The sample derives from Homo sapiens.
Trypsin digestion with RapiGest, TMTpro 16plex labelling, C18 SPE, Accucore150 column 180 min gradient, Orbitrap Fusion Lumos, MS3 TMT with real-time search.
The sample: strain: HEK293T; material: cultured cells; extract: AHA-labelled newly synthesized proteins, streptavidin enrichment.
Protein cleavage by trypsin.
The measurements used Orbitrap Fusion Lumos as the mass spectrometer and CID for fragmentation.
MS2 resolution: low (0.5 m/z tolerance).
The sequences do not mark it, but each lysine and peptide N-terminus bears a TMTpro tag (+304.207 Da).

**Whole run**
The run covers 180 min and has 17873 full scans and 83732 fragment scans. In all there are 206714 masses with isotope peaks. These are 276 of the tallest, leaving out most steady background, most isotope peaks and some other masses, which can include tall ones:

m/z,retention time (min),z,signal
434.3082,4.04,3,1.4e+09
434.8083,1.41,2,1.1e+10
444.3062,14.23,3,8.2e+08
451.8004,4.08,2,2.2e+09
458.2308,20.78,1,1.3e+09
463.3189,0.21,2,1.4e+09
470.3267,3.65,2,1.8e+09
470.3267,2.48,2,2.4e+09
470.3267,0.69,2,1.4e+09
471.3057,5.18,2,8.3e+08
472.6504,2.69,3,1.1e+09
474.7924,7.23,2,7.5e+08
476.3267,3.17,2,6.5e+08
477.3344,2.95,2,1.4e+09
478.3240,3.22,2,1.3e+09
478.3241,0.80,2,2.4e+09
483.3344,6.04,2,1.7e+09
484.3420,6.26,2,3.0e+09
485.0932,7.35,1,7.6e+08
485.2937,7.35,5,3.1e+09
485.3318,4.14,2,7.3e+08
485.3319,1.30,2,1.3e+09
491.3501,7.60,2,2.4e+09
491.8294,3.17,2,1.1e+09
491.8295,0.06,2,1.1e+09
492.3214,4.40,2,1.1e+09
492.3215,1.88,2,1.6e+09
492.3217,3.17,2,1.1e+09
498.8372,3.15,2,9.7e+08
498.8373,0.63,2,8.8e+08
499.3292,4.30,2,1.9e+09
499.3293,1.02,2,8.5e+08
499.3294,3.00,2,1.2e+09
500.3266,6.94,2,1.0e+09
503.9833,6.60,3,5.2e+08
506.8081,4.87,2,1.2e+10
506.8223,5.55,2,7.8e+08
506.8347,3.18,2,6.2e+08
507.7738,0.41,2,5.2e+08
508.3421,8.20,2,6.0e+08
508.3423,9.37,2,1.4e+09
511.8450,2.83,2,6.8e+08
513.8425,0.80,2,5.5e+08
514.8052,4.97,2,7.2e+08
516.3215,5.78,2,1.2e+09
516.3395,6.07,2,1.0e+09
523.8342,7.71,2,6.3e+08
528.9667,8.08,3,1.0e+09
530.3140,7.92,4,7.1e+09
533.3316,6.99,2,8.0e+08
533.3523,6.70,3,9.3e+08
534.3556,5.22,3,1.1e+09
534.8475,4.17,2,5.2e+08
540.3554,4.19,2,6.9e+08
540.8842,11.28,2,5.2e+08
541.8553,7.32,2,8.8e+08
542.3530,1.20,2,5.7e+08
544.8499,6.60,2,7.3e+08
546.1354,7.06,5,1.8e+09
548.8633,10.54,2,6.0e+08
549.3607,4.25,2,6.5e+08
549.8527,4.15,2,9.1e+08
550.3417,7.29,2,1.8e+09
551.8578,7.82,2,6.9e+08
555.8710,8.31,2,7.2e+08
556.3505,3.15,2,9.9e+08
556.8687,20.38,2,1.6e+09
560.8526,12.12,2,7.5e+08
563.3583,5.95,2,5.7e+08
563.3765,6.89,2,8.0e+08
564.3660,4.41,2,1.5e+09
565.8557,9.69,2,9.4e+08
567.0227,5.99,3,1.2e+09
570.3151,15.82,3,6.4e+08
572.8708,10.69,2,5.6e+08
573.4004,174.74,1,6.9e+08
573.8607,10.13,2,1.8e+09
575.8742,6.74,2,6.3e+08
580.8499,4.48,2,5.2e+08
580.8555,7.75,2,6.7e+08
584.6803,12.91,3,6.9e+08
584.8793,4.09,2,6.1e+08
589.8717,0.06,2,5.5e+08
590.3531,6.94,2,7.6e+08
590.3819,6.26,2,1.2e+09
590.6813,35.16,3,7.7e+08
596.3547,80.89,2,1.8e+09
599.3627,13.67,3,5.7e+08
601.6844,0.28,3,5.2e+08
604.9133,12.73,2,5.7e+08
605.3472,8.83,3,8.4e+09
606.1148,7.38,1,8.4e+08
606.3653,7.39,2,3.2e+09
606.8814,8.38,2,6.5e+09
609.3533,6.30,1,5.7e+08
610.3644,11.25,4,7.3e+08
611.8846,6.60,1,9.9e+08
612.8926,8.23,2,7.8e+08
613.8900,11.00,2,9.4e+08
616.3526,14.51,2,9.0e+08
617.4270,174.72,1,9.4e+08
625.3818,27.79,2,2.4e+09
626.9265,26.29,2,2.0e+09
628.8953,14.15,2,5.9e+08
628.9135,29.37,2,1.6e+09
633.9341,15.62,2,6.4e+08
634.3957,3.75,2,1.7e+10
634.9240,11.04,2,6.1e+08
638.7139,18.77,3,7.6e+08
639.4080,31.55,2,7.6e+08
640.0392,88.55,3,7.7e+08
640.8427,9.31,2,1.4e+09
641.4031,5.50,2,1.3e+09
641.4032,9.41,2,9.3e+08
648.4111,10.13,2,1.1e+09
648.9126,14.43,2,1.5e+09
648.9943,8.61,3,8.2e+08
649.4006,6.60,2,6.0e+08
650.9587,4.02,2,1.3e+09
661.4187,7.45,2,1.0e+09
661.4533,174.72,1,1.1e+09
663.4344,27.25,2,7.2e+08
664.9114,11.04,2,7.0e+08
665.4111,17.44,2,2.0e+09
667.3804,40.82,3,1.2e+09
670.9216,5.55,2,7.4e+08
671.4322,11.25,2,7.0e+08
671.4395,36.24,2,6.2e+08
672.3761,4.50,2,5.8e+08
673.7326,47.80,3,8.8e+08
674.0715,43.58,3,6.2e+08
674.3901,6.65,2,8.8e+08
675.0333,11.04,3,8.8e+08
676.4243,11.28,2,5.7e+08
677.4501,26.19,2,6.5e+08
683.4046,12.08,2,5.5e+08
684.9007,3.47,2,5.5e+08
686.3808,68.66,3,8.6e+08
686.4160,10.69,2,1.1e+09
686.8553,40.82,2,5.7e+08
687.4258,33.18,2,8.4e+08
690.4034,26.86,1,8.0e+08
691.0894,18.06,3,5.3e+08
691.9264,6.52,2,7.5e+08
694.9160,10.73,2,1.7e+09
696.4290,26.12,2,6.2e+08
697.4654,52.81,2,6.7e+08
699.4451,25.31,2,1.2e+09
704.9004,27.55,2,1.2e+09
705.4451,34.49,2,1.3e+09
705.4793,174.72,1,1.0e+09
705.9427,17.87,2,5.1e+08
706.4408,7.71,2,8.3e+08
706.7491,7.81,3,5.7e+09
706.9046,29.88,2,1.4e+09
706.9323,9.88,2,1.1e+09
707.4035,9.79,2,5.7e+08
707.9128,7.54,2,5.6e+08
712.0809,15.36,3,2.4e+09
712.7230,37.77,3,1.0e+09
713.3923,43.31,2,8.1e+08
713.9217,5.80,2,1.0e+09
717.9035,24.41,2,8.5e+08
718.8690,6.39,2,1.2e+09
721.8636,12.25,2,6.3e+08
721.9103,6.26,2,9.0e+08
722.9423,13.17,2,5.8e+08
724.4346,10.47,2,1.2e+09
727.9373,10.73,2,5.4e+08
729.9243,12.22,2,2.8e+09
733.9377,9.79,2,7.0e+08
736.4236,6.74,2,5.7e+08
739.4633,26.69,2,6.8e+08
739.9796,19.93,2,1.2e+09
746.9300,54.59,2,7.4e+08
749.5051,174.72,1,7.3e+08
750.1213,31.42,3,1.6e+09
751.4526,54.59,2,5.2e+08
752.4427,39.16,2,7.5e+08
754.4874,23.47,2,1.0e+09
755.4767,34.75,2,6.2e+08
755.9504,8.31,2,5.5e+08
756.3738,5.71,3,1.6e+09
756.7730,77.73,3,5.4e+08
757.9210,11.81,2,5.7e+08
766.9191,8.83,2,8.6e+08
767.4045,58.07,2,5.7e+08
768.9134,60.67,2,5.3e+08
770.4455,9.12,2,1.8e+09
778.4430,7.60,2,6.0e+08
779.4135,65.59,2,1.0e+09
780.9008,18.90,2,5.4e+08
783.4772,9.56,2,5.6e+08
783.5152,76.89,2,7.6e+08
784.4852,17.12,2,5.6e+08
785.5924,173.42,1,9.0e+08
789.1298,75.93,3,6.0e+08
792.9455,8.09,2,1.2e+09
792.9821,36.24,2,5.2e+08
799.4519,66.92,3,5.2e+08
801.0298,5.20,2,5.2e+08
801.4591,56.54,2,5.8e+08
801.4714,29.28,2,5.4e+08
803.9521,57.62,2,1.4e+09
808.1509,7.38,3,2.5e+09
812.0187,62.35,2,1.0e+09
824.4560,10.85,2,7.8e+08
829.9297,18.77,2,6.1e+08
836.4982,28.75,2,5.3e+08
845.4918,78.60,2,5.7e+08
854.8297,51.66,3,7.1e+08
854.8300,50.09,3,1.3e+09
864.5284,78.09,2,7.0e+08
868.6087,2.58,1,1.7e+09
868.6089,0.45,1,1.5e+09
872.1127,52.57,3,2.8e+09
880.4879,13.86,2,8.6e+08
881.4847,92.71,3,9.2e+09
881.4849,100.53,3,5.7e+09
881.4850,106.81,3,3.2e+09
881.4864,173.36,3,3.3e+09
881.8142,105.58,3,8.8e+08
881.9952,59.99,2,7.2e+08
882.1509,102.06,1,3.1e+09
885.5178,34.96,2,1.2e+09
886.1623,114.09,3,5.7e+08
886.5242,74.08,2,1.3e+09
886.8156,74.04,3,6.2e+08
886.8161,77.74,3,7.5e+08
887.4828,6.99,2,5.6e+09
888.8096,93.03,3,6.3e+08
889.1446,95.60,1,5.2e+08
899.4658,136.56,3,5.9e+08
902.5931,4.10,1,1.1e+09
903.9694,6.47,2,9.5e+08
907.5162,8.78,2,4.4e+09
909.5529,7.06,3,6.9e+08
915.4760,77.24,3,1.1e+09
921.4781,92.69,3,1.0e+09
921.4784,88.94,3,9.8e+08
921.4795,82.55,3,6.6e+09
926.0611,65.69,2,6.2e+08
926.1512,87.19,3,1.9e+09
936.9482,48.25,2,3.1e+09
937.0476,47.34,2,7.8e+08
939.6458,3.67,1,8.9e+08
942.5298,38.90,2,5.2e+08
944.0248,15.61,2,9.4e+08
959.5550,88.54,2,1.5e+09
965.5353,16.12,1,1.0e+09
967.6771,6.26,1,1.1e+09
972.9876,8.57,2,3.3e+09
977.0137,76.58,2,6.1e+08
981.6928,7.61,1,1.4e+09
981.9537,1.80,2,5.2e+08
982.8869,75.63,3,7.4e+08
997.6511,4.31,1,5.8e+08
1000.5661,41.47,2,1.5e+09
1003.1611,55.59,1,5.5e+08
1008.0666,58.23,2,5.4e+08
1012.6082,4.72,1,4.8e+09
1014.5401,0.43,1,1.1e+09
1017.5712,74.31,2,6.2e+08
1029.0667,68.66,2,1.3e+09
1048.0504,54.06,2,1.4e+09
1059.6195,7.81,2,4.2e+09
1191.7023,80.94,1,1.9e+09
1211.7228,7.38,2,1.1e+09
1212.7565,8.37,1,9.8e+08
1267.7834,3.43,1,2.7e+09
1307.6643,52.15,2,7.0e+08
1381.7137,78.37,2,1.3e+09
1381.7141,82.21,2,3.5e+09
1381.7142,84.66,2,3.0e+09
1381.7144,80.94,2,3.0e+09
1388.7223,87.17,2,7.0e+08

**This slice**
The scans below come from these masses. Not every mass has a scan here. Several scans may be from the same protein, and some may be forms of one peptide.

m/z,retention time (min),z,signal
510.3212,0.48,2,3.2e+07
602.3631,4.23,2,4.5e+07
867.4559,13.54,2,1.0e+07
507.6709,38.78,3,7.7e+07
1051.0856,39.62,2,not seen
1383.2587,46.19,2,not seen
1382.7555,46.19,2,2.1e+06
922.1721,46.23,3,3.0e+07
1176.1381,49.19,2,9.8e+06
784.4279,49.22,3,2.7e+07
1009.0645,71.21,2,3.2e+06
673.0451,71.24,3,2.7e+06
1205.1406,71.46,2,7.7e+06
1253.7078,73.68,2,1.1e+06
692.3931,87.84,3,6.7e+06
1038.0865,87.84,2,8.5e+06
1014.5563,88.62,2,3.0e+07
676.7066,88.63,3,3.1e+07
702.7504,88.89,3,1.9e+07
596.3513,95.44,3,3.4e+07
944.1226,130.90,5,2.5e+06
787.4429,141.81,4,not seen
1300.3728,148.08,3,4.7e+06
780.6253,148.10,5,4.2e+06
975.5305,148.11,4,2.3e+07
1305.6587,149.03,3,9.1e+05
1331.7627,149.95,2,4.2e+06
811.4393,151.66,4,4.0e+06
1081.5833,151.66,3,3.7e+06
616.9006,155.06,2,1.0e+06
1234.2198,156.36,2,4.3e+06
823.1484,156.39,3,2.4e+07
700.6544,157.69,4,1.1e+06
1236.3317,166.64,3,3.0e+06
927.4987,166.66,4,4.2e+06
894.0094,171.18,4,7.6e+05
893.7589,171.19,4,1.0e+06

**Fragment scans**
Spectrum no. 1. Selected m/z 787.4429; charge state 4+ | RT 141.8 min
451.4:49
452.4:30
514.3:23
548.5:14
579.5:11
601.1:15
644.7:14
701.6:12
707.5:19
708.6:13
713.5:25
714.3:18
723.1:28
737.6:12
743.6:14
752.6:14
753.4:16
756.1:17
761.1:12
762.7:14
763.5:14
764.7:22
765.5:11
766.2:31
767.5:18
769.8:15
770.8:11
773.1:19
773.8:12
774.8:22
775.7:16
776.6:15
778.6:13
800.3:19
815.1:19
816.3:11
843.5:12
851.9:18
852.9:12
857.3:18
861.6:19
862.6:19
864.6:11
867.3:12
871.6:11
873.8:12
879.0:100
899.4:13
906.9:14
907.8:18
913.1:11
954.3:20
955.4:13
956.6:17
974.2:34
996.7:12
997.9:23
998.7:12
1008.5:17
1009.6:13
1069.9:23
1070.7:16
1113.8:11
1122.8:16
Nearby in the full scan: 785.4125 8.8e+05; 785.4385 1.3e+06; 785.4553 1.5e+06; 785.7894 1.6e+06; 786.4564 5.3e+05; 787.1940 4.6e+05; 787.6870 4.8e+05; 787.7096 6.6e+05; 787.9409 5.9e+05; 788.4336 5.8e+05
Peak identities: y1 451.4, y2 579.5, y4 707.5, y12(2+) 766.2, y14(2+) 851.9, b15(2+) 974.2, b18(2+) 1122.8
Potential peptides:
1) QAIINDLMQLTAENSPVTPVGAQK | favoured, 80%
Source protein: Nuclear receptor coactivator 2 (NCOA2, Q15596), if the peptide is right

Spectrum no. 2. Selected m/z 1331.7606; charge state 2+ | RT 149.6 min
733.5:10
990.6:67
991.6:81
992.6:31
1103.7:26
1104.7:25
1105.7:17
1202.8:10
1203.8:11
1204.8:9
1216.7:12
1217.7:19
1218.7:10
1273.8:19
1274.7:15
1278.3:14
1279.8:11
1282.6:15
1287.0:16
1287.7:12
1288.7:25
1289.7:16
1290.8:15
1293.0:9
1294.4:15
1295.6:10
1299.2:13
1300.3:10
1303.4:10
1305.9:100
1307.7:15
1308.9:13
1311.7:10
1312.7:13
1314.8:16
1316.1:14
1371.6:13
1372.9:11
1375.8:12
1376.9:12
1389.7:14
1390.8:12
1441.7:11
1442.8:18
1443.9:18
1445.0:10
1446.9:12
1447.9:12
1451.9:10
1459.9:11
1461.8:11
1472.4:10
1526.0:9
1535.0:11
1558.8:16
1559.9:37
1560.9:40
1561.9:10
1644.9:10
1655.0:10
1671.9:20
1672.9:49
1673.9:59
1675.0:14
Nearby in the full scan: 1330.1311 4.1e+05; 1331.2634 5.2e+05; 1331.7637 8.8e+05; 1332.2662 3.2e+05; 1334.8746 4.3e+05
Peak identities: y5 991.6, y7 1203.8, y9 1375.8, y10 1446.9, y11 1559.9, b4 733.5, b8 1103.7, b9 1216.7, b10 1287.7, b12 1459.9, b13 1558.8, b14 1671.9, y5 13C 992.6, y7 13C 1204.8, y9 13C 1376.9, y10 13C 1447.9, y11 13C 1560.9
Potential peptides:
1) EIADLGEALATAVIPQWQ(deam)K | uncertain, 45%
2) EIADLGEALATAVIPQ(deam)WQK | uncertain, 40%
Source protein: Alanine--tRNA ligase, cytoplasmic (AARS1, P49588)

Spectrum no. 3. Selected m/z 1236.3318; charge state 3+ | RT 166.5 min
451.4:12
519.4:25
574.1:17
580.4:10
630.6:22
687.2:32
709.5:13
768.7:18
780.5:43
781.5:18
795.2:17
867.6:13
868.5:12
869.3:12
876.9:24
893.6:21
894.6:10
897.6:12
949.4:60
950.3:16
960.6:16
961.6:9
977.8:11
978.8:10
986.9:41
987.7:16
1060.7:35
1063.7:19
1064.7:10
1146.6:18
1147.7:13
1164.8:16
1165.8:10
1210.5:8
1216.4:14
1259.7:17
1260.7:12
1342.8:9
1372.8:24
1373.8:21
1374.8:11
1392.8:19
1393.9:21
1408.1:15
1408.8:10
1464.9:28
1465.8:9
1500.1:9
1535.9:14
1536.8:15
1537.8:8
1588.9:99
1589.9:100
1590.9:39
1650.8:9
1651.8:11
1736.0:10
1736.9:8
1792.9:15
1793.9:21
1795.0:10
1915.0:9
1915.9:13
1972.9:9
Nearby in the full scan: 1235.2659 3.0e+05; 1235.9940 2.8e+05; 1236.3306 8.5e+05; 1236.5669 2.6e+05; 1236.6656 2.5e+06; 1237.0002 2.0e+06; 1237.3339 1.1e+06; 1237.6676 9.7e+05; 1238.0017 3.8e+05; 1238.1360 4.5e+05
Peak identities: y1 451.4, y2 580.4, y3 709.5, y4 780.5, y5 893.6, y7 1063.7, y8 1164.8, y10 1392.8, y12 1588.9, y12(2+) 795.2, y13 1736.0, y27(2+) 1651.8, b2 519.4, b7 960.6, b8 1146.6, b9 1259.7, b10 1372.8, b10(2+) 687.2, b11 1535.9, b12 1650.8, b14 1915.0, b15(2+) 986.9, b23(2+) 1408.1, b25(2+) 1500.1, b14-18(2+) 949.4, b15-18(2+) 977.8, y4 13C 781.5, y5 13C 894.6, b7 13C 961.6, y7 13C 1064.7, y8 13C 1165.8, b9 13C 1260.7, b10 13C 1373.8, b11 13C 1536.8, y12 13C 1589.9, y13 13C 1736.9, b14 13C 1915.9
Potential peptides:
1) TIPGDTAWLLYDTYGFPVDLTGLIAEEK | secure, 99%
Source protein: Alanine--tRNA ligase, cytoplasmic (AARS1, P49588)

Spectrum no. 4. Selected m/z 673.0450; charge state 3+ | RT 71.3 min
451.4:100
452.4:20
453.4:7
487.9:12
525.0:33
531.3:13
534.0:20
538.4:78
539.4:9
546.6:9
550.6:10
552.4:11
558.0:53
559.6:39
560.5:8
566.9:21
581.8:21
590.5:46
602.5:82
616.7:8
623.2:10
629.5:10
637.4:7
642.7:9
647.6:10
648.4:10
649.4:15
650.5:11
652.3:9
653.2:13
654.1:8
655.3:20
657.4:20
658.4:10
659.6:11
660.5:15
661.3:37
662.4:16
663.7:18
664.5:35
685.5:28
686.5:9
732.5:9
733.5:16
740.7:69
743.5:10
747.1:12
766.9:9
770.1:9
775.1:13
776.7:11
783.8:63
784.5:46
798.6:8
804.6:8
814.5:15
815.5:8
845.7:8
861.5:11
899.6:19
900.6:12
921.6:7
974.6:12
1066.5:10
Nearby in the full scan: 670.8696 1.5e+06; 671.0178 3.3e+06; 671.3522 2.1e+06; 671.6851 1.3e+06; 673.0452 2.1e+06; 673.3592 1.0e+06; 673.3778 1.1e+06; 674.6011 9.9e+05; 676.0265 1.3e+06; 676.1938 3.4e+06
Peak identities: y1 451.4, y2 538.4, y3 685.5, y4 814.5, b3 546.6, b4 732.5, b5 861.5, b6 974.6, b6(2+) 487.9, b8(2+) 566.9, b9(2+) 602.5, b11(2+) 740.7, b12(2+) 783.8, b8-18(2+) 558.0, y1 13C 452.4, y2 13C 539.4, y3 13C 686.5, y4 13C 815.5
Potential peptides:
1) AAVWEITGAEFSK | secure, 99%
Source protein: DNA ligase 3 (LIG3, P49916)

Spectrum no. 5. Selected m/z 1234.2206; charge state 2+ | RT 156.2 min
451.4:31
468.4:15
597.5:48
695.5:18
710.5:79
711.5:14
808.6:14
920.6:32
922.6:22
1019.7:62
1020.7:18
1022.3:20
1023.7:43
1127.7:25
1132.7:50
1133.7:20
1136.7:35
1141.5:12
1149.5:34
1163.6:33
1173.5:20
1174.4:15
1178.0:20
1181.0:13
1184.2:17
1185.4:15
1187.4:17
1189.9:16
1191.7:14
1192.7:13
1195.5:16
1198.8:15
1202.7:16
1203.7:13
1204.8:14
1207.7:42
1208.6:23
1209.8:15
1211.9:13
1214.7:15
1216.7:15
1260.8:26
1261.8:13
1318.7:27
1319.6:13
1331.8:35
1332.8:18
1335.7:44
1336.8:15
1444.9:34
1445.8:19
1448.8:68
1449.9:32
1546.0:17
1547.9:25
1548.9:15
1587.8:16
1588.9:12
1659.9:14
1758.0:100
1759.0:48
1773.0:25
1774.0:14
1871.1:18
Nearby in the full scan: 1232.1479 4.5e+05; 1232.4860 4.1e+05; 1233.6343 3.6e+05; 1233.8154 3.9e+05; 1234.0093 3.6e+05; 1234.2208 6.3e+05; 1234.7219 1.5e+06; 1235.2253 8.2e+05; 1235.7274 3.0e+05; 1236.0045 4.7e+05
Peak identities: y1 451.4, y3 695.5, y4 808.6, y5 922.6, y6 1023.7, y7 1136.7, y8 1207.7, y9 1335.7, y10 1448.8, y11 1547.9, y13 1758.0, y14 1871.1, b1 468.4, b2 597.5, b3 710.5, b5 920.6, b6 1019.7, b7 1132.7, b8 1260.8, b9 1331.8, b10 1444.9, b11 1546.0, b12 1659.9, b13 1773.0, y9-17 1318.7, b3 13C 711.5, b6 13C 1020.7, b7 13C 1133.7, y8 13C 1208.6, b8 13C 1261.8, y9-17 13C 1319.6, b9 13C 1332.8, y9 13C 1336.8, b10 13C 1445.8, y10 13C 1449.9, y11 13C 1548.9, y13 13C 1759.0, b13 13C 1774.0
Potential peptides:
1) YELPLVIQALTNIEDK | secure, 99%
Source protein: Sodium-coupled neutral amino acid symporter 2 (SLC38A2, Q96QD8)

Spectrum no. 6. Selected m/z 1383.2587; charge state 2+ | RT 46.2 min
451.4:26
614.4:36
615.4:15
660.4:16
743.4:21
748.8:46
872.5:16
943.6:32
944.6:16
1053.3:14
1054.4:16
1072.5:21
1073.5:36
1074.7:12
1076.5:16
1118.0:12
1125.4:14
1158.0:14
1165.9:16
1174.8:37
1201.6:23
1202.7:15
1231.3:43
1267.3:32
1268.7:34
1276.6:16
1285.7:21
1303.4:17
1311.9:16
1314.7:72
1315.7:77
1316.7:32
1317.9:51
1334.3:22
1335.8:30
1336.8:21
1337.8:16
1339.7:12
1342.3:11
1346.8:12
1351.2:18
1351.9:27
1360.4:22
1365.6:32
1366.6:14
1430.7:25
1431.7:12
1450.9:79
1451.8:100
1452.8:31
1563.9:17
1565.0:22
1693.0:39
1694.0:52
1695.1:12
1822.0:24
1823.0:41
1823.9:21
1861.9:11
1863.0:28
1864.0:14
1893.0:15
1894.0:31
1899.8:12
Peak identities: y1 451.4, y2 614.4, y3 743.4, y4 872.5, y5 943.6, y6 1072.5, y7 1201.6, y8 1314.7, y10 1861.9, y12(2+) 1053.3, b3 660.4, b6 1335.8, b7 1450.9, b8 1563.9, b9 1693.0, b10 1822.0, b11 1893.0, b6-18 1317.9, y2 13C 615.4, y5 13C 944.6, y7 13C 1202.7, b6 13C 1336.8, b9 13C 1694.0
Potential peptides:
1) ILENEKDLEEAEEYK at M+1 | probable, 90%
2) ILEN(deam)EKDLEEAEEYK | outside chance, 5%
The 1 Da shift has two readings: isotope or deamidation.
Source protein: Tubulin-specific chaperone A (TBCA, O75347)

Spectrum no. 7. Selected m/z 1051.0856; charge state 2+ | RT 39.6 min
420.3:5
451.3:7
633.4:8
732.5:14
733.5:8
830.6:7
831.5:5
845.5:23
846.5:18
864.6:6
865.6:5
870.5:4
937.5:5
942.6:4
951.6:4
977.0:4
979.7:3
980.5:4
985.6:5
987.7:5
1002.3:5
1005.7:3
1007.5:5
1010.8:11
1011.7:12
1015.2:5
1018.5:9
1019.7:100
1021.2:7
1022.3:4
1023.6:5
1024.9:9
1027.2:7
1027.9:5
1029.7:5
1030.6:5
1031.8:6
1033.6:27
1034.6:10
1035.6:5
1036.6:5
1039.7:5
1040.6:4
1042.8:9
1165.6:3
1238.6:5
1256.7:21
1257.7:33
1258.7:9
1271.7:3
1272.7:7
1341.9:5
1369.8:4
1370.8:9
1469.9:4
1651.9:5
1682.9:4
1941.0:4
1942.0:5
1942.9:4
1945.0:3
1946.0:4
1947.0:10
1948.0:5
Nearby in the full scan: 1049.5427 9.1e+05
Peak identities: y1 451.3, y4 830.6, y8 1256.7, y9 1369.8, b3 633.4, b4 732.5, b5 845.5, b6 942.6, b9 1271.7, y8-18 1238.6, b11-18 1469.9, b4 13C 733.5
Potential peptides:
1) EQAVIPLTDSEYK | secure, 99%
Source protein: OTU domain-containing protein 7B (OTUD7B, Q6GQQ9)

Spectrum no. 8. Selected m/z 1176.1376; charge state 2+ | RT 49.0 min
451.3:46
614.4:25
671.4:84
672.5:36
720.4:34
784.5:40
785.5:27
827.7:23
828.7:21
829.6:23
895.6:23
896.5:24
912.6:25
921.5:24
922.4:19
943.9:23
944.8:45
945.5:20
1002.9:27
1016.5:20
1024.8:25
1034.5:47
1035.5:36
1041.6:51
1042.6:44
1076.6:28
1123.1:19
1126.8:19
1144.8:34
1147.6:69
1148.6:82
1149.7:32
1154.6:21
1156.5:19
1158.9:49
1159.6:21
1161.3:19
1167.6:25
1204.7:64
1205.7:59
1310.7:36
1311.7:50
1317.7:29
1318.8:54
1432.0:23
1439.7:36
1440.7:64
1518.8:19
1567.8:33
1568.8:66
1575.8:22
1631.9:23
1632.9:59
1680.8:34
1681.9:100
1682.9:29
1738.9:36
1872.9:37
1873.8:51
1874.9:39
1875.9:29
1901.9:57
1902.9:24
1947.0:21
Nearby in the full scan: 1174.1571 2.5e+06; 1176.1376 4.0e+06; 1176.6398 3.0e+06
Peak identities: y1 451.3, y2 614.4, y3 671.4, y4 784.5, y5 912.6, y6 1041.6, y7 1204.7, y8 1317.7, y12 1631.9, b4 720.4, b7 921.5, b8 1034.5, b9 1147.6, b10 1310.7, b11 1439.7, b12 1567.8, b13 1680.8, y5-17 895.6, b8-18 1016.5, y3 13C 672.5, b8 13C 1035.5, y7 13C 1205.7
Potential peptides:
1) TANEGGSLLYEQLGYK | secure, 99%
Source protein: Sodium-coupled neutral amino acid symporter 2 (SLC38A2, Q96QD8)

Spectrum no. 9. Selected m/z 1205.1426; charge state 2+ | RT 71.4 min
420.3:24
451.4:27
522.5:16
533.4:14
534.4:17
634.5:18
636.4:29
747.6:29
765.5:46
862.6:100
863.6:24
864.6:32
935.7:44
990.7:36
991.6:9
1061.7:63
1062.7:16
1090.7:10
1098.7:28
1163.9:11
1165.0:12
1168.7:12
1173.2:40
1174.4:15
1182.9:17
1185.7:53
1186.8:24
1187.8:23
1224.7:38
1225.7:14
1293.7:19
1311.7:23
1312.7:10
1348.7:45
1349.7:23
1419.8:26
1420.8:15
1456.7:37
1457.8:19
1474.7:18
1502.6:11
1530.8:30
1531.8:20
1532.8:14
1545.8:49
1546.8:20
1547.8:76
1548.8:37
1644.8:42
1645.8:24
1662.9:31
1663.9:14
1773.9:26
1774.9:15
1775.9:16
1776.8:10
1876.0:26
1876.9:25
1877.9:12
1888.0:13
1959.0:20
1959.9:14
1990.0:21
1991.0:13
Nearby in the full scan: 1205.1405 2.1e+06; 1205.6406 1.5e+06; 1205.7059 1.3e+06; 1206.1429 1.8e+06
Peak identities: y1 451.4, y2 522.5, y3 636.4, y4 765.5, y5 864.6, y6 935.7, y7 1098.7, y8 1185.7, y9 1348.7, y10 1419.8, y11 1547.8, y12 1662.9, y15 1990.0, b1 420.3, b2 533.4, b3 634.5, b4 747.6, b5 862.6, b6 990.7, b7 1061.7, b8 1224.7, b9 1311.7, b10 1474.7, b11 1545.8, b12 1644.8, b13 1773.9, b14 1888.0, b15 1959.0, y8-17 1168.7, y11-17 1530.8, b9-18 1293.7, b10-18 1456.7, b5 13C 863.6, b6 13C 991.6, b7 13C 1062.7, y8 13C 1186.8, b8 13C 1225.7, b9 13C 1312.7, y9 13C 1349.7, y10 13C 1420.8, y11-17 13C 1531.8, b11 13C 1546.8, y11 13C 1548.8, y12 13C 1663.9, b13 13C 1774.9, b15 13C 1959.9, y15 13C 1991.0
Potential peptides:
1) DLTLDQAYSYAVENAK | secure, 99%
Source protein: Tryptophan--tRNA ligase, cytoplasmic (WARS1, P23381)

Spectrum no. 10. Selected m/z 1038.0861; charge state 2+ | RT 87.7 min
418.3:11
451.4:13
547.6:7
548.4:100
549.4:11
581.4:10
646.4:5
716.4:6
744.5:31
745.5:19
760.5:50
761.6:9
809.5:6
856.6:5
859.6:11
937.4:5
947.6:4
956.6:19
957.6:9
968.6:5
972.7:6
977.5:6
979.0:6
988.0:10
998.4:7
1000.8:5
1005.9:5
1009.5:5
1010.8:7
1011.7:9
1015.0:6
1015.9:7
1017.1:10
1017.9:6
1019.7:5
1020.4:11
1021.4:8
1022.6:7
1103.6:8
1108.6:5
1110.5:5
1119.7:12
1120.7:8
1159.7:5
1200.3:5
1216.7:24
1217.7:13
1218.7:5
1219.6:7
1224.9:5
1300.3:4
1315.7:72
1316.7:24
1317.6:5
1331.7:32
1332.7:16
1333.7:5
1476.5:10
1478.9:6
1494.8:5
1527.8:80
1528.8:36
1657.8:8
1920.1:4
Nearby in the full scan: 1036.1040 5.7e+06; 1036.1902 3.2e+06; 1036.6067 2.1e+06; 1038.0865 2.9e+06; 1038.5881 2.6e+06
Peak identities: y1 451.4, y2 548.4, y4 760.5, y5 859.6, y6 972.7, y7 1119.7, y9 1331.7, y10 1494.8, y11 1657.8, b1 418.3, b2 581.4, b3 744.5, b5 956.6, b6 1103.6, b7 1216.7, b8 1315.7, b10 1527.8, y3-17 646.4, a3 716.4, y2 13C 549.4, y4 13C 761.6, b5 13C 957.6, y7 13C 1120.7, b8 13C 1316.7, y9 13C 1332.7, b10 13C 1528.8
Potential peptides:
1) IYYPDFIVPDPK | secure, 99%
Source protein: DNA ligase 3 (LIG3, P49916)

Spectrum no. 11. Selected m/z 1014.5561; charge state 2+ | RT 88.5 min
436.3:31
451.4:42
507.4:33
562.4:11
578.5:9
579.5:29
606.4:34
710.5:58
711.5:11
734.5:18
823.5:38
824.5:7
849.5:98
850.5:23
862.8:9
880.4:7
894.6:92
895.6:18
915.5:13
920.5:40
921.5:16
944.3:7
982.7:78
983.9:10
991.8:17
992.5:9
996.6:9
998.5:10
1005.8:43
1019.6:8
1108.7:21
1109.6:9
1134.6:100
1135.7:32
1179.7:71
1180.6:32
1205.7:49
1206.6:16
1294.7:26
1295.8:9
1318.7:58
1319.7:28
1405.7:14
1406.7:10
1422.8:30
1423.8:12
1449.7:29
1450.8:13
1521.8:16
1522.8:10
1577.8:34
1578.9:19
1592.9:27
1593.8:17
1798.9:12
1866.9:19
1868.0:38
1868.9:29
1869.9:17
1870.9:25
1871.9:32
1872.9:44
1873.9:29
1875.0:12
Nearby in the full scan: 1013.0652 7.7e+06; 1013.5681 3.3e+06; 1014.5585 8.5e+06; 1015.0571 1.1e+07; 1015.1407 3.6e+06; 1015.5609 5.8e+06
Peak identities: y1 451.4, y2 579.5, y3 710.5, y4 823.5, y5 894.6, y7 1108.7, y8 1179.7, y9 1294.7, y10 1422.8, y11 1521.8, y12 1592.9, b1 436.3, b2 507.4, b3 606.4, b4 734.5, b5 849.5, b6 920.5, b7 1019.6, b8 1134.6, b9 1205.7, b10 1318.7, b11 1449.7, b12 1577.8, y2-17 562.4, y10-17 1405.7, a3 578.5, p-18(2+) 1005.8, y3 13C 711.5, y4 13C 824.5, b5 13C 850.5, y5 13C 895.6, b6 13C 921.5, y7 13C 1109.6, b8 13C 1135.7, y8 13C 1180.6, b9 13C 1206.6, y9 13C 1295.8, b10 13C 1319.7, y10-17 13C 1406.7, y10 13C 1423.8, b11 13C 1450.8, y11 13C 1522.8, b12 13C 1578.9, y12 13C 1593.8
Potential peptides:
1) MAVQDAVDALMQK | secure, 99%
Source protein: Ran GTPase-activating protein 1 (RANGAP1, P46060)

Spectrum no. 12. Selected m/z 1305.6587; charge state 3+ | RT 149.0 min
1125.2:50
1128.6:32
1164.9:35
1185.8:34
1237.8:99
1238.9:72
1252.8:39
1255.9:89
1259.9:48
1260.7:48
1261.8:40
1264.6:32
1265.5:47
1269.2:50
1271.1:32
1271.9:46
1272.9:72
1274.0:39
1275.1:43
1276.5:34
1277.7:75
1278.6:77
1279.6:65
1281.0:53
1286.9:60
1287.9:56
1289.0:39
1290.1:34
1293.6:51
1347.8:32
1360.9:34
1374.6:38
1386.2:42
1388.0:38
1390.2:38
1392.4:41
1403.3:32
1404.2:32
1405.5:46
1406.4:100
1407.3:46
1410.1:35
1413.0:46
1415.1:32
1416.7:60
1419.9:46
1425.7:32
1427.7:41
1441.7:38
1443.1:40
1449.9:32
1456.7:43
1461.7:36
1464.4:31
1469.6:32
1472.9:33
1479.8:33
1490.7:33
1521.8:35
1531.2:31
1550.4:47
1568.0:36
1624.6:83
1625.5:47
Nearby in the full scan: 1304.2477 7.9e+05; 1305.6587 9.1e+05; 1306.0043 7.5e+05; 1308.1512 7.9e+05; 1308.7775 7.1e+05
Peak identities: no assignments
Potential peptides: unknown

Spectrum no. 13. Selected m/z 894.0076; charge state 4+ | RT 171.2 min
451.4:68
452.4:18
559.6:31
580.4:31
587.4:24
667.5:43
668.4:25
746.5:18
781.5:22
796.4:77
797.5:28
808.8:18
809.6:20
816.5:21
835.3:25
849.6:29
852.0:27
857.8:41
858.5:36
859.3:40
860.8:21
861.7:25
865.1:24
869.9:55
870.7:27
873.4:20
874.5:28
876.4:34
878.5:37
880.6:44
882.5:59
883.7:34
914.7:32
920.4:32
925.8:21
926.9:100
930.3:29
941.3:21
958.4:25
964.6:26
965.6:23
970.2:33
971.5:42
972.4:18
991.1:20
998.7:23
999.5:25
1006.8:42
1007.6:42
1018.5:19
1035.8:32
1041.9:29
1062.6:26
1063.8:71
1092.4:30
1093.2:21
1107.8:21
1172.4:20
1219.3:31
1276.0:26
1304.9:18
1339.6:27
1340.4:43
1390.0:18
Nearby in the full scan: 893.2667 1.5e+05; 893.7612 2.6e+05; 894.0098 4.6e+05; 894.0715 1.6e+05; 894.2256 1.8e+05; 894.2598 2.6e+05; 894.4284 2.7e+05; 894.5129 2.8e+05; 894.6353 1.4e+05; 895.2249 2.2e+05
Peak identities: y1 451.4, y2 580.4, y3 667.5, y4 796.4, y13(2+) 816.5, y14(2+) 873.4, y20(2+) 1172.4, y23(3+) 876.4, b14(2+) 858.5, b16(2+) 971.5, b18(2+) 1063.8, b21(2+) 1219.3, b22(2+) 1276.0, b14-18(2+) 849.6, y1 13C 452.4, y3 13C 668.4, y4 13C 797.5
Potential peptides:
1) SLEAIELGLGEAQ(deam)VILALSSHLGAVESEK | uncertain, 55%
2) SLEAIELGLGEAQVILALSSHLGAVESEK at M+1 | outside chance, 15%
The 1 Da shift has two readings: isotope or deamidation.
Source protein: Kinesin light chain 2 (KLC2, Q9H0B6), if the peptide is right

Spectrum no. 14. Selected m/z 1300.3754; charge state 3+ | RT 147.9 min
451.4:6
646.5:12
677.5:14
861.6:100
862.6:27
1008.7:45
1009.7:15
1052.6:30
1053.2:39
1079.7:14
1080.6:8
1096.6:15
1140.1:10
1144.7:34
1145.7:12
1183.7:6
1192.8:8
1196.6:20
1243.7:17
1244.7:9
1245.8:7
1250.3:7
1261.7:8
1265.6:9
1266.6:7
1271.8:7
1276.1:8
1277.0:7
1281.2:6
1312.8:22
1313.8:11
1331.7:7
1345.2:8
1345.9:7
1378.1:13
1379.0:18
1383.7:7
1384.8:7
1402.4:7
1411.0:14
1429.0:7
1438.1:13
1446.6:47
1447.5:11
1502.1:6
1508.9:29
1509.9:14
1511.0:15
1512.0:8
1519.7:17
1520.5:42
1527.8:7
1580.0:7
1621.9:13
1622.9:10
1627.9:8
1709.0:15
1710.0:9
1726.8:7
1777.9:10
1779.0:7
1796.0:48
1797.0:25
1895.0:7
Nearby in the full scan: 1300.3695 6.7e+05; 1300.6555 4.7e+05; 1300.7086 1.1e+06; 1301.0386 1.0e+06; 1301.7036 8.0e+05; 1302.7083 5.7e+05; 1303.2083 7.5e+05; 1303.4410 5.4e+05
Peak identities: y1 451.4, y3 677.5, y5 861.6, y6 1008.7, y7 1079.7, y8 1192.8, y11 1527.8, y17(2+) 1052.6, y19(2+) 1140.1, y20(2+) 1196.6, y24(2+) 1378.1, b3 646.5, b8 1144.7, b10 1312.8, b12 1508.9, b13 1621.9, b14 1709.0, b15 1796.0, b25(2+) 1411.0, b26(2+) 1446.6, b27(2+) 1519.7, b15-18 1777.9, b23-18(2+) 1271.8, b27-18(2+) 1511.0, y5 13C 862.6, y6 13C 1009.7, y7 13C 1080.6, b8 13C 1145.7, b10 13C 1313.8, b13 13C 1622.9, b14 13C 1710.0, b15 13C 1797.0
Potential peptides:
1) ILDPNTGEPAPVLSSPPPADVSTFLAFPSPEK | probable, 90%
Source protein: Ran GTPase-activating protein 1 (RANGAP1, P46060)

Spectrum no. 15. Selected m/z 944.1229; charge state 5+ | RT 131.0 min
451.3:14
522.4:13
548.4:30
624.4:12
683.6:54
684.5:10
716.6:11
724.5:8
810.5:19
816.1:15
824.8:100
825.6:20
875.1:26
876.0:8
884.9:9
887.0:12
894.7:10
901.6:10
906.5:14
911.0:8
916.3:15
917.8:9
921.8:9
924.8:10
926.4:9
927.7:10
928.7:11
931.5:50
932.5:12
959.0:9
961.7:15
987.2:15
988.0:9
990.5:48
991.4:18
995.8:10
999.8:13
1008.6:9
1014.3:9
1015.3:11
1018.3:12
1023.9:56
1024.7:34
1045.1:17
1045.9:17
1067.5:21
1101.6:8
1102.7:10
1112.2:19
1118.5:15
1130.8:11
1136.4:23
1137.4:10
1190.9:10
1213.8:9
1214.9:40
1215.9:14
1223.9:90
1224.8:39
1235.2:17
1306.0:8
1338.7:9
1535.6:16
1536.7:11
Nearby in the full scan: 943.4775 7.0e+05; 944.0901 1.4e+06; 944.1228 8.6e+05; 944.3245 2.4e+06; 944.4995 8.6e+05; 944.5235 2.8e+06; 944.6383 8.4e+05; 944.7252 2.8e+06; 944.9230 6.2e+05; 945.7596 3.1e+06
Peak identities: y1 451.3, y2 548.4, y10(2+) 683.6, y13(2+) 824.8, y14(2+) 875.1, y15(2+) 931.5, y16(2+) 995.8, y19(2+) 1136.4, b10(2+) 887.0, b17(2+) 1223.9, b23(2+) 1535.6, b15(2+) or b5-17 1130.8
Potential peptides:
1) KPSLLYEGFESPTMASVPALQLTPANPPPPEVSNPK | probable, 90%
Source protein: Bromodomain-containing protein 2 (BRD2, P25440)

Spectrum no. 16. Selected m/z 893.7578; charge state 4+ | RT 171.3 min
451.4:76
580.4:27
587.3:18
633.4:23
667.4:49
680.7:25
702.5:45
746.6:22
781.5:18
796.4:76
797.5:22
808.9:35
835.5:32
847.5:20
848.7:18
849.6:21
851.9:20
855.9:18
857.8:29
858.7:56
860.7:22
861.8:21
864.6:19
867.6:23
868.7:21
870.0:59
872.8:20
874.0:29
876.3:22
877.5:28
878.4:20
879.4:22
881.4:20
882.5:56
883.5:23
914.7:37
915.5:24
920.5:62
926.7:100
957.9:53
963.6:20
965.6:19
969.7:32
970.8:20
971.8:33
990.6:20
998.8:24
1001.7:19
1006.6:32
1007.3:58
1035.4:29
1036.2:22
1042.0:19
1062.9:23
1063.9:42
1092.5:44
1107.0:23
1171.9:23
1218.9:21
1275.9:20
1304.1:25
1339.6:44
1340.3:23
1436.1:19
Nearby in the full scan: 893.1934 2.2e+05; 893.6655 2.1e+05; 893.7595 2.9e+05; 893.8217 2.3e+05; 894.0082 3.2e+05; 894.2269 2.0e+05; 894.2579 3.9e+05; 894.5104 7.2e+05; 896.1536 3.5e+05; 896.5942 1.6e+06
Peak identities: y1 451.4, y2 580.4, y3 667.4, y4 796.4, y20(2+) 1171.9, b15(2+) 914.7, b17(2+) 1006.6, b19(2+) 1107.0, b21(2+) 1218.9, b23(2+) 1304.1, b24(2+) 1339.6, y5-18 877.5, y4 13C 797.5, y5-18 13C 878.4
Potential peptides:
1) SLEAIELGLGEAQVILALSSHLGAVESEK | probable, 90%
Source protein: Kinesin light chain 2 (KLC2, Q9H0B6)

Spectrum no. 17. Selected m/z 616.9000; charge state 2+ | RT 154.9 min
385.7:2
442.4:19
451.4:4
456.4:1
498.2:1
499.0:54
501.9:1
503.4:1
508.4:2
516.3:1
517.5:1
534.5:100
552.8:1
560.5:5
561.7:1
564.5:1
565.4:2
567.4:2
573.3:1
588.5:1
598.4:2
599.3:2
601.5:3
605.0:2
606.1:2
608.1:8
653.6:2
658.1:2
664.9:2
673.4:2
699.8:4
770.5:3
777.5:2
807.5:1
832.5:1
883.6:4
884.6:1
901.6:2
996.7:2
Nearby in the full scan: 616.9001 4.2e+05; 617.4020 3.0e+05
Peak identities: y6 673.4, b3 560.5, b5 770.5, b6 883.6, p-18(2+) 608.1, b6 13C 884.6
Potential peptides:
1) ALAPLLLAF | probable, 85%
Source protein: Ran GTPase-activating protein 1 (RANGAP1, P46060)

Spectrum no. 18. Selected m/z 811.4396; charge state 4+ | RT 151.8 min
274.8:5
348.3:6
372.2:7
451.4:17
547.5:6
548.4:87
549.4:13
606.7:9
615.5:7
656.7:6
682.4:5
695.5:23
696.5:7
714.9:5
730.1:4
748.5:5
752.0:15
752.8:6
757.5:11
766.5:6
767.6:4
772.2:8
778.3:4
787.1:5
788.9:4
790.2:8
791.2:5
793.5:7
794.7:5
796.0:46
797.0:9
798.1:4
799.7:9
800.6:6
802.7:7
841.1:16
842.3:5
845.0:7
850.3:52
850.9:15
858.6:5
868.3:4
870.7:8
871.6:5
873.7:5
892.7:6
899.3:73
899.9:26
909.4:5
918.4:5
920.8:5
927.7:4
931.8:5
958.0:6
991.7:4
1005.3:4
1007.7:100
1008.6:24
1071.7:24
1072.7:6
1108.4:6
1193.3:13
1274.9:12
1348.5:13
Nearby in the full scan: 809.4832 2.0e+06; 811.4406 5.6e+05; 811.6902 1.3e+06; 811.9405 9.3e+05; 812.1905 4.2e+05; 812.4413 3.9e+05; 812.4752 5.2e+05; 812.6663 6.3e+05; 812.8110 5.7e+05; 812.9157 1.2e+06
Peak identities: y1 451.4, y2 548.4, y2(2+) 274.8, y3 695.5, y4 858.6, y7(2+) 615.5, b14(2+) 892.7, b15(2+) 958.0, b17(2+) 1071.7, b19(2+) 1193.3, b20(2+) 1274.9, b21(2+) 1348.5, b16(2+) or b7 1007.7, y2 13C 549.4, y3 13C 696.5
Potential peptides:
1) AIANLYGPLMALNHMVQQDYFPK | secure, 99%
Source protein: Ran GTPase-activating protein 1 (RANGAP1, P46060)

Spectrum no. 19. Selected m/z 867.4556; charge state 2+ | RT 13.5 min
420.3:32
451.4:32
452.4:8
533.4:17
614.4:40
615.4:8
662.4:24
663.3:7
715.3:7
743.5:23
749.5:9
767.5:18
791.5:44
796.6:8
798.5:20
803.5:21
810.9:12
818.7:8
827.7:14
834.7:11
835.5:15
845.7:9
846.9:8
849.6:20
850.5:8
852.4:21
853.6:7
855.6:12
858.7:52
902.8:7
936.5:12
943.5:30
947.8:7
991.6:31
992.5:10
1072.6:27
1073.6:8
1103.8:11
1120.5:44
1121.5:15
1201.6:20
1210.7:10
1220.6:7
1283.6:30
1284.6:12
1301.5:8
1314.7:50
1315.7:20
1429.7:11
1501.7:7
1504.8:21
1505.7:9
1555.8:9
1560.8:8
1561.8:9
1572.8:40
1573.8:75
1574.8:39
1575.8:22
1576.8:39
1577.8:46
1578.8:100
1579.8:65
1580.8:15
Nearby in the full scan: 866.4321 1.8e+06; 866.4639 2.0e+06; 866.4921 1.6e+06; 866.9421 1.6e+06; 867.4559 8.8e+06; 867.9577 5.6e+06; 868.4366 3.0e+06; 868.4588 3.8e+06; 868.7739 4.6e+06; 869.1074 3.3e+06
Peak identities: y1 451.4, y2 614.4, y3 743.5, y5 943.5, y6 1072.6, y7 1201.6, y8 1314.7, b1 420.3, b2 533.4, b3 662.4, b4 791.5, b6 991.6, b7 1120.5, b8 1283.6, y4-17 855.6, p-18(2+) 858.7, y1 13C 452.4, y2 13C 615.4, b3 13C 663.3, b6 13C 992.5, y6 13C 1073.6, b7 13C 1121.5, b8 13C 1284.6, y8 13C 1315.7
Potential peptides:
1) DLEEAEEYK | secure, 99%
Source protein: Tubulin-specific chaperone A (TBCA, O75347)

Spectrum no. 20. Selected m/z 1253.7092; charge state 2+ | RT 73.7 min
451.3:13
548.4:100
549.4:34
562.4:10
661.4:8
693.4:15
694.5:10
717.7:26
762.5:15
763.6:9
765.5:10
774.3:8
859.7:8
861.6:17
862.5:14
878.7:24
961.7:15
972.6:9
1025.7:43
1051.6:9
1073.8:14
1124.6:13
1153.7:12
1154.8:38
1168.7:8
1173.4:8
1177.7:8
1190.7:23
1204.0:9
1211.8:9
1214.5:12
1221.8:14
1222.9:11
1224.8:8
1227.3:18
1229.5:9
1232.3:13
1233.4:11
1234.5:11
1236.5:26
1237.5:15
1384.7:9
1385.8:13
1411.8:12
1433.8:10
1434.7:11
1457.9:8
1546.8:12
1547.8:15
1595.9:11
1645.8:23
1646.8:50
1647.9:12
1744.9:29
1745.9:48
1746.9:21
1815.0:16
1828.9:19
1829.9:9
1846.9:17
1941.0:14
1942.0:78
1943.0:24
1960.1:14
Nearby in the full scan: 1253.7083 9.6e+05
Peak identities: y1 451.3, y2 548.4, y3 661.4, y4 762.5, y5 861.6, y7 1073.8, b3 562.4, b4 693.4, b10 1433.8, b11 1546.8, b12 1645.8, b13 1744.9, b14-17 1828.9, b15-18 1941.0, b15-17 1942.0, y2 13C 549.4, y4 13C 763.6, b10 13C 1434.7, b11 13C 1547.8, b14-17 13C 1829.9, b15-17 13C 1943.0
Potential peptides:
1) VASMPQEEQELVVTIPK | secure, 99%
Source protein: Bromodomain-containing protein 2 (BRD2, P25440)

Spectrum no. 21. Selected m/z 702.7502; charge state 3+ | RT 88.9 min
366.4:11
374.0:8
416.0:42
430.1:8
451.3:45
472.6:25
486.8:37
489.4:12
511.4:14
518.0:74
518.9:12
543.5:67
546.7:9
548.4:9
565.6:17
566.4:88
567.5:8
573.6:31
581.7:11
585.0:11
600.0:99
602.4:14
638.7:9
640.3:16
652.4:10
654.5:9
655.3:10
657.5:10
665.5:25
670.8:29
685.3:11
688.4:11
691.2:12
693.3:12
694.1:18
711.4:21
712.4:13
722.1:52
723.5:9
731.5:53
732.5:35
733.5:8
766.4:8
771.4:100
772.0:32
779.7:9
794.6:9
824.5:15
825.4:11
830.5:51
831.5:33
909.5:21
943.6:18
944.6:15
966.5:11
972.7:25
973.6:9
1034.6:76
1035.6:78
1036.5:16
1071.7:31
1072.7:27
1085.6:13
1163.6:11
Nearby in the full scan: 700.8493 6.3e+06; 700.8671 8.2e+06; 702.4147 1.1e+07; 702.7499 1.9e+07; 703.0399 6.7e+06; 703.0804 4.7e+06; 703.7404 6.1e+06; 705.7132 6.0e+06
Peak identities: y4 511.4, y5 640.3, y6 711.4, y7 824.5, y9 1034.6, y9(2+) 518.0, y11(2+) 638.7, b2 489.4, b3 602.4, b4 731.5, b5 830.5, b6 943.6, b7 1071.7, b8(2+) 585.0, b15(2+) 966.5, y6 13C 712.4, b5 13C 831.5, b7 13C 1072.7
Potential peptides:
1) ALIEVLQPLIAEHQAR at M+1 | favoured, 75%
2) ALIEVLQ(deam)PLIAEHQAR | outside chance, 10%
The 1 Da shift has two readings: isotope or deamidation.
Source protein: Tryptophan--tRNA ligase, cytoplasmic (WARS1, P23381)

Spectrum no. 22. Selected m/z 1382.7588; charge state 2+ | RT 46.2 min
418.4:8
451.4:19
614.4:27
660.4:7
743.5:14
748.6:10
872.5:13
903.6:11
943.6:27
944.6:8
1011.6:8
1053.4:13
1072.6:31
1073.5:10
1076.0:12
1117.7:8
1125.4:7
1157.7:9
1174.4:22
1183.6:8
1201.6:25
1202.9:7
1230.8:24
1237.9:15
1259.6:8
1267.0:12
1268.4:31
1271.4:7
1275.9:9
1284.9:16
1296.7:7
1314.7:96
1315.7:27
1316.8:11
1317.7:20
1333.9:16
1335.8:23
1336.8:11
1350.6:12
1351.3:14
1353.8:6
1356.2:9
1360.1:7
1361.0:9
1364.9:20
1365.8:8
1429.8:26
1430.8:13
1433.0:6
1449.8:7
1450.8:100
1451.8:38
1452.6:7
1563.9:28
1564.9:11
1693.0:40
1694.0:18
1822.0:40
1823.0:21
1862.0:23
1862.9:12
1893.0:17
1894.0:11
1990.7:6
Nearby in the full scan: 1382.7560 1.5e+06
Against scan 19, the neutral mass is about 1030.61 Da heavier. Shared peaks include that scan's y1, y2, y3, y5, y6, y7 and y8. Moved by the same mass: scan 19's b1 to 1450.8 (b7 here), b2 to 1563.9 (b8 here), b3 to 1693.0 (b9 here), b4 to 1822.0 (b10 here).
Peak identities: y1 451.4, y2 614.4, y3 743.5, y4 872.5, y5 943.6, y6 1072.6, y7 1201.6, y8 1314.7, y9 1429.8, y10 1862.0, y12(2+) 1053.4, y13(2+) 1117.7, y14(2+) 1174.4, b1 418.4, b3 660.4, b5 903.6, b6 1335.8, b7 1450.8, b8 1563.9, b9 1693.0, b10 1822.0, b11 1893.0, b12(2+) 1011.6, b14(2+) 1157.7, y7-18 1183.6, y8-18 1296.7, b6-18 1317.7, b7-18 1433.0, y5 13C 944.6, y6 13C 1073.5, y8 13C 1315.7, b6 13C 1336.8, y9 13C 1430.8, b7 13C 1451.8, b8 13C 1564.9, b9 13C 1694.0, b10 13C 1823.0, y10 13C 1862.9, b11 13C 1894.0
Potential peptides:
1) ILENEKDLEEAEEYK | secure, 99%
Source protein: Tubulin-specific chaperone A (TBCA, O75347)

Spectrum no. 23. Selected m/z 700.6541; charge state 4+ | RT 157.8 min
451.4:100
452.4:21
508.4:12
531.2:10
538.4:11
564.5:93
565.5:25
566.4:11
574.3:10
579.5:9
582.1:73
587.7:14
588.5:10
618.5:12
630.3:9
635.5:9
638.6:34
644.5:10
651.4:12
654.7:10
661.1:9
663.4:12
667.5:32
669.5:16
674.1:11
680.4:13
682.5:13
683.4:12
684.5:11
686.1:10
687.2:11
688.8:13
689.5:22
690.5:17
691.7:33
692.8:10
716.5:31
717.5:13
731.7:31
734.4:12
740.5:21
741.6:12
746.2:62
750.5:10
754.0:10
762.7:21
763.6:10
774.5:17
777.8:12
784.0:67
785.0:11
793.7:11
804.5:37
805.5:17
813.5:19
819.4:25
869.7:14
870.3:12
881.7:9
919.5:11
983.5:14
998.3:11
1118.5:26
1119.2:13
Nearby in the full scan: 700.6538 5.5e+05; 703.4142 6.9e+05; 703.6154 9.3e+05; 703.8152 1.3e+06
Peak identities: y1 451.4, y2 564.5, y3 663.4, y11(2+) 762.7, y15(2+) 998.3, b4 689.5, b5 804.5, b8(2+) 582.1, b9(2+) 638.6, b11(2+) 731.7, b13(2+) 869.7, b18(2+) 1118.5, y1 13C 452.4, y2 13C 565.5, b5 13C 805.5
Potential peptides:
1) AVTLDPNFLDAYINLGNVLK at M+1 | uncertain, 50%
2) AVTLDPN(deam)FLDAYINLGNVLK | outside chance, 35%
3) AVTLDPNFLDAYIN(deam)LGNVLK | outside chance, 10%
The 1 Da shift has two readings: isotope or deamidation.
Source protein: UDP-N-acetylglucosamine--peptide N-acetylglucosaminyltransferase 110 kDa subunit (OGT, O15294)

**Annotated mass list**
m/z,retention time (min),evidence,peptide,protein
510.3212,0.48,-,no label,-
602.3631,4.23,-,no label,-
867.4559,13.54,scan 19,DLEEAEEYK,TBCA
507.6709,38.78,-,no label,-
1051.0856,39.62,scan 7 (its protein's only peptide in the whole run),EQAVIPLTDSEYK,OTUD7B (rests on one peptide)
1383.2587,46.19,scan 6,ILENEKDLEEAEEYK at M+1,TBCA
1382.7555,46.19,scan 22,ILENEKDLEEAEEYK,TBCA
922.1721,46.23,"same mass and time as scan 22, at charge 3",ILENEKDLEEAEEYK,TBCA
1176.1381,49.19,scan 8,TANEGGSLLYEQLGYK,SLC38A2
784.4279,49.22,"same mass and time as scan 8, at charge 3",TANEGGSLLYEQLGYK,SLC38A2
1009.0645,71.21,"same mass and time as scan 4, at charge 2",AAVWEITGAEFSK,LIG3
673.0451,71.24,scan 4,AAVWEITGAEFSK,LIG3
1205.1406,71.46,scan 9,DLTLDQAYSYAVENAK,WARS1
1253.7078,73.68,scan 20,VASMPQEEQELVVTIPK,BRD2
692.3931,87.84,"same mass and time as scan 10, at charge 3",IYYPDFIVPDPK,LIG3
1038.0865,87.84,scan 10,IYYPDFIVPDPK,LIG3
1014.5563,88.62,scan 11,MAVQDAVDALMQK,RANGAP1
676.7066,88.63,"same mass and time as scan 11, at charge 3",MAVQDAVDALMQK,RANGAP1
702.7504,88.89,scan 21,ALIEVLQPLIAEHQAR at M+1 (uncertain),WARS1
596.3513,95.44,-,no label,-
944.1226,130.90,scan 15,KPSLLYEGFESPTMASVPALQLTPANPPPPEVSNPK,BRD2
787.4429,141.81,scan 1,QAIINDLMQLTAENSPVTPVGAQK (uncertain),"NCOA2, if the peptide is right"
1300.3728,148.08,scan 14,ILDPNTGEPAPVLSSPPPADVSTFLAFPSPEK,RANGAP1
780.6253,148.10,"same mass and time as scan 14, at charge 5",ILDPNTGEPAPVLSSPPPADVSTFLAFPSPEK,RANGAP1
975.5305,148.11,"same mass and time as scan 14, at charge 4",ILDPNTGEPAPVLSSPPPADVSTFLAFPSPEK,RANGAP1
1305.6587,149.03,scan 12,no label,-
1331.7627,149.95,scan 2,EIADLGEALATAVIPQWQ(deam)K (uncertain),AARS1
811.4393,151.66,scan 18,AIANLYGPLMALNHMVQQDYFPK,RANGAP1
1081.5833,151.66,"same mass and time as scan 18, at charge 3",AIANLYGPLMALNHMVQQDYFPK,RANGAP1
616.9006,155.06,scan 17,ALAPLLLAF,RANGAP1
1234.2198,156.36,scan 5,YELPLVIQALTNIEDK,SLC38A2
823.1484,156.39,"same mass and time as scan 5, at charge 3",YELPLVIQALTNIEDK,SLC38A2
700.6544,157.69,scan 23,AVTLDPNFLDAYINLGNVLK at M+1 (uncertain),OGT
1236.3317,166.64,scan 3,TIPGDTAWLLYDTYGFPVDLTGLIAEEK,AARS1
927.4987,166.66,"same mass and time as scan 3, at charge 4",TIPGDTAWLLYDTYGFPVDLTGLIAEEK,AARS1
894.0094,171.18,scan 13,SLEAIELGLGEAQ(deam)VILALSSHLGAVESEK (uncertain),"KLC2, if the peptide is right"
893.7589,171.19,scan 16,SLEAIELGLGEAQVILALSSHLGAVESEK,KLC2

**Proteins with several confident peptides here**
- Scans 2 and 3: 2 peptides of Alanine--tRNA ligase, cytoplasmic (AARS1, P49588). These scans cover residues 405-432 and 794-812 of its 968 residues.
- Scans 4 and 10: 2 peptides of DNA ligase 3 (LIG3, P49916). These scans cover residues 766-777 and 779-791 of its 1009 residues.
- Scans 5 and 8: 2 peptides of Sodium-coupled neutral amino acid symporter 2 (SLC38A2, Q96QD8). These scans cover residues 125-140 and 171-186 of its 506 residues.
- Scans 6, 19 and 22: 2 peptides of Tubulin-specific chaperone A (TBCA, O75347). These scans cover residues 81-95 of its 108 residues.
- Scans 9 and 21: 2 peptides of Tryptophan--tRNA ligase, cytoplasmic (WARS1, P23381). These scans cover residues 205-220 and 433-448 of its 471 residues.
- Scans 11, 14, 17 and 18: 4 peptides of Ran GTPase-activating protein 1 (RANGAP1, P46060). These scans cover residues 414-445, 488-500 and 531-562 of its 587 residues.
- Scans 15 and 20: 2 peptides of Bromodomain-containing protein 2 (BRD2, P25440). These scans cover residues 35-70 and 177-193 of its 801 residues.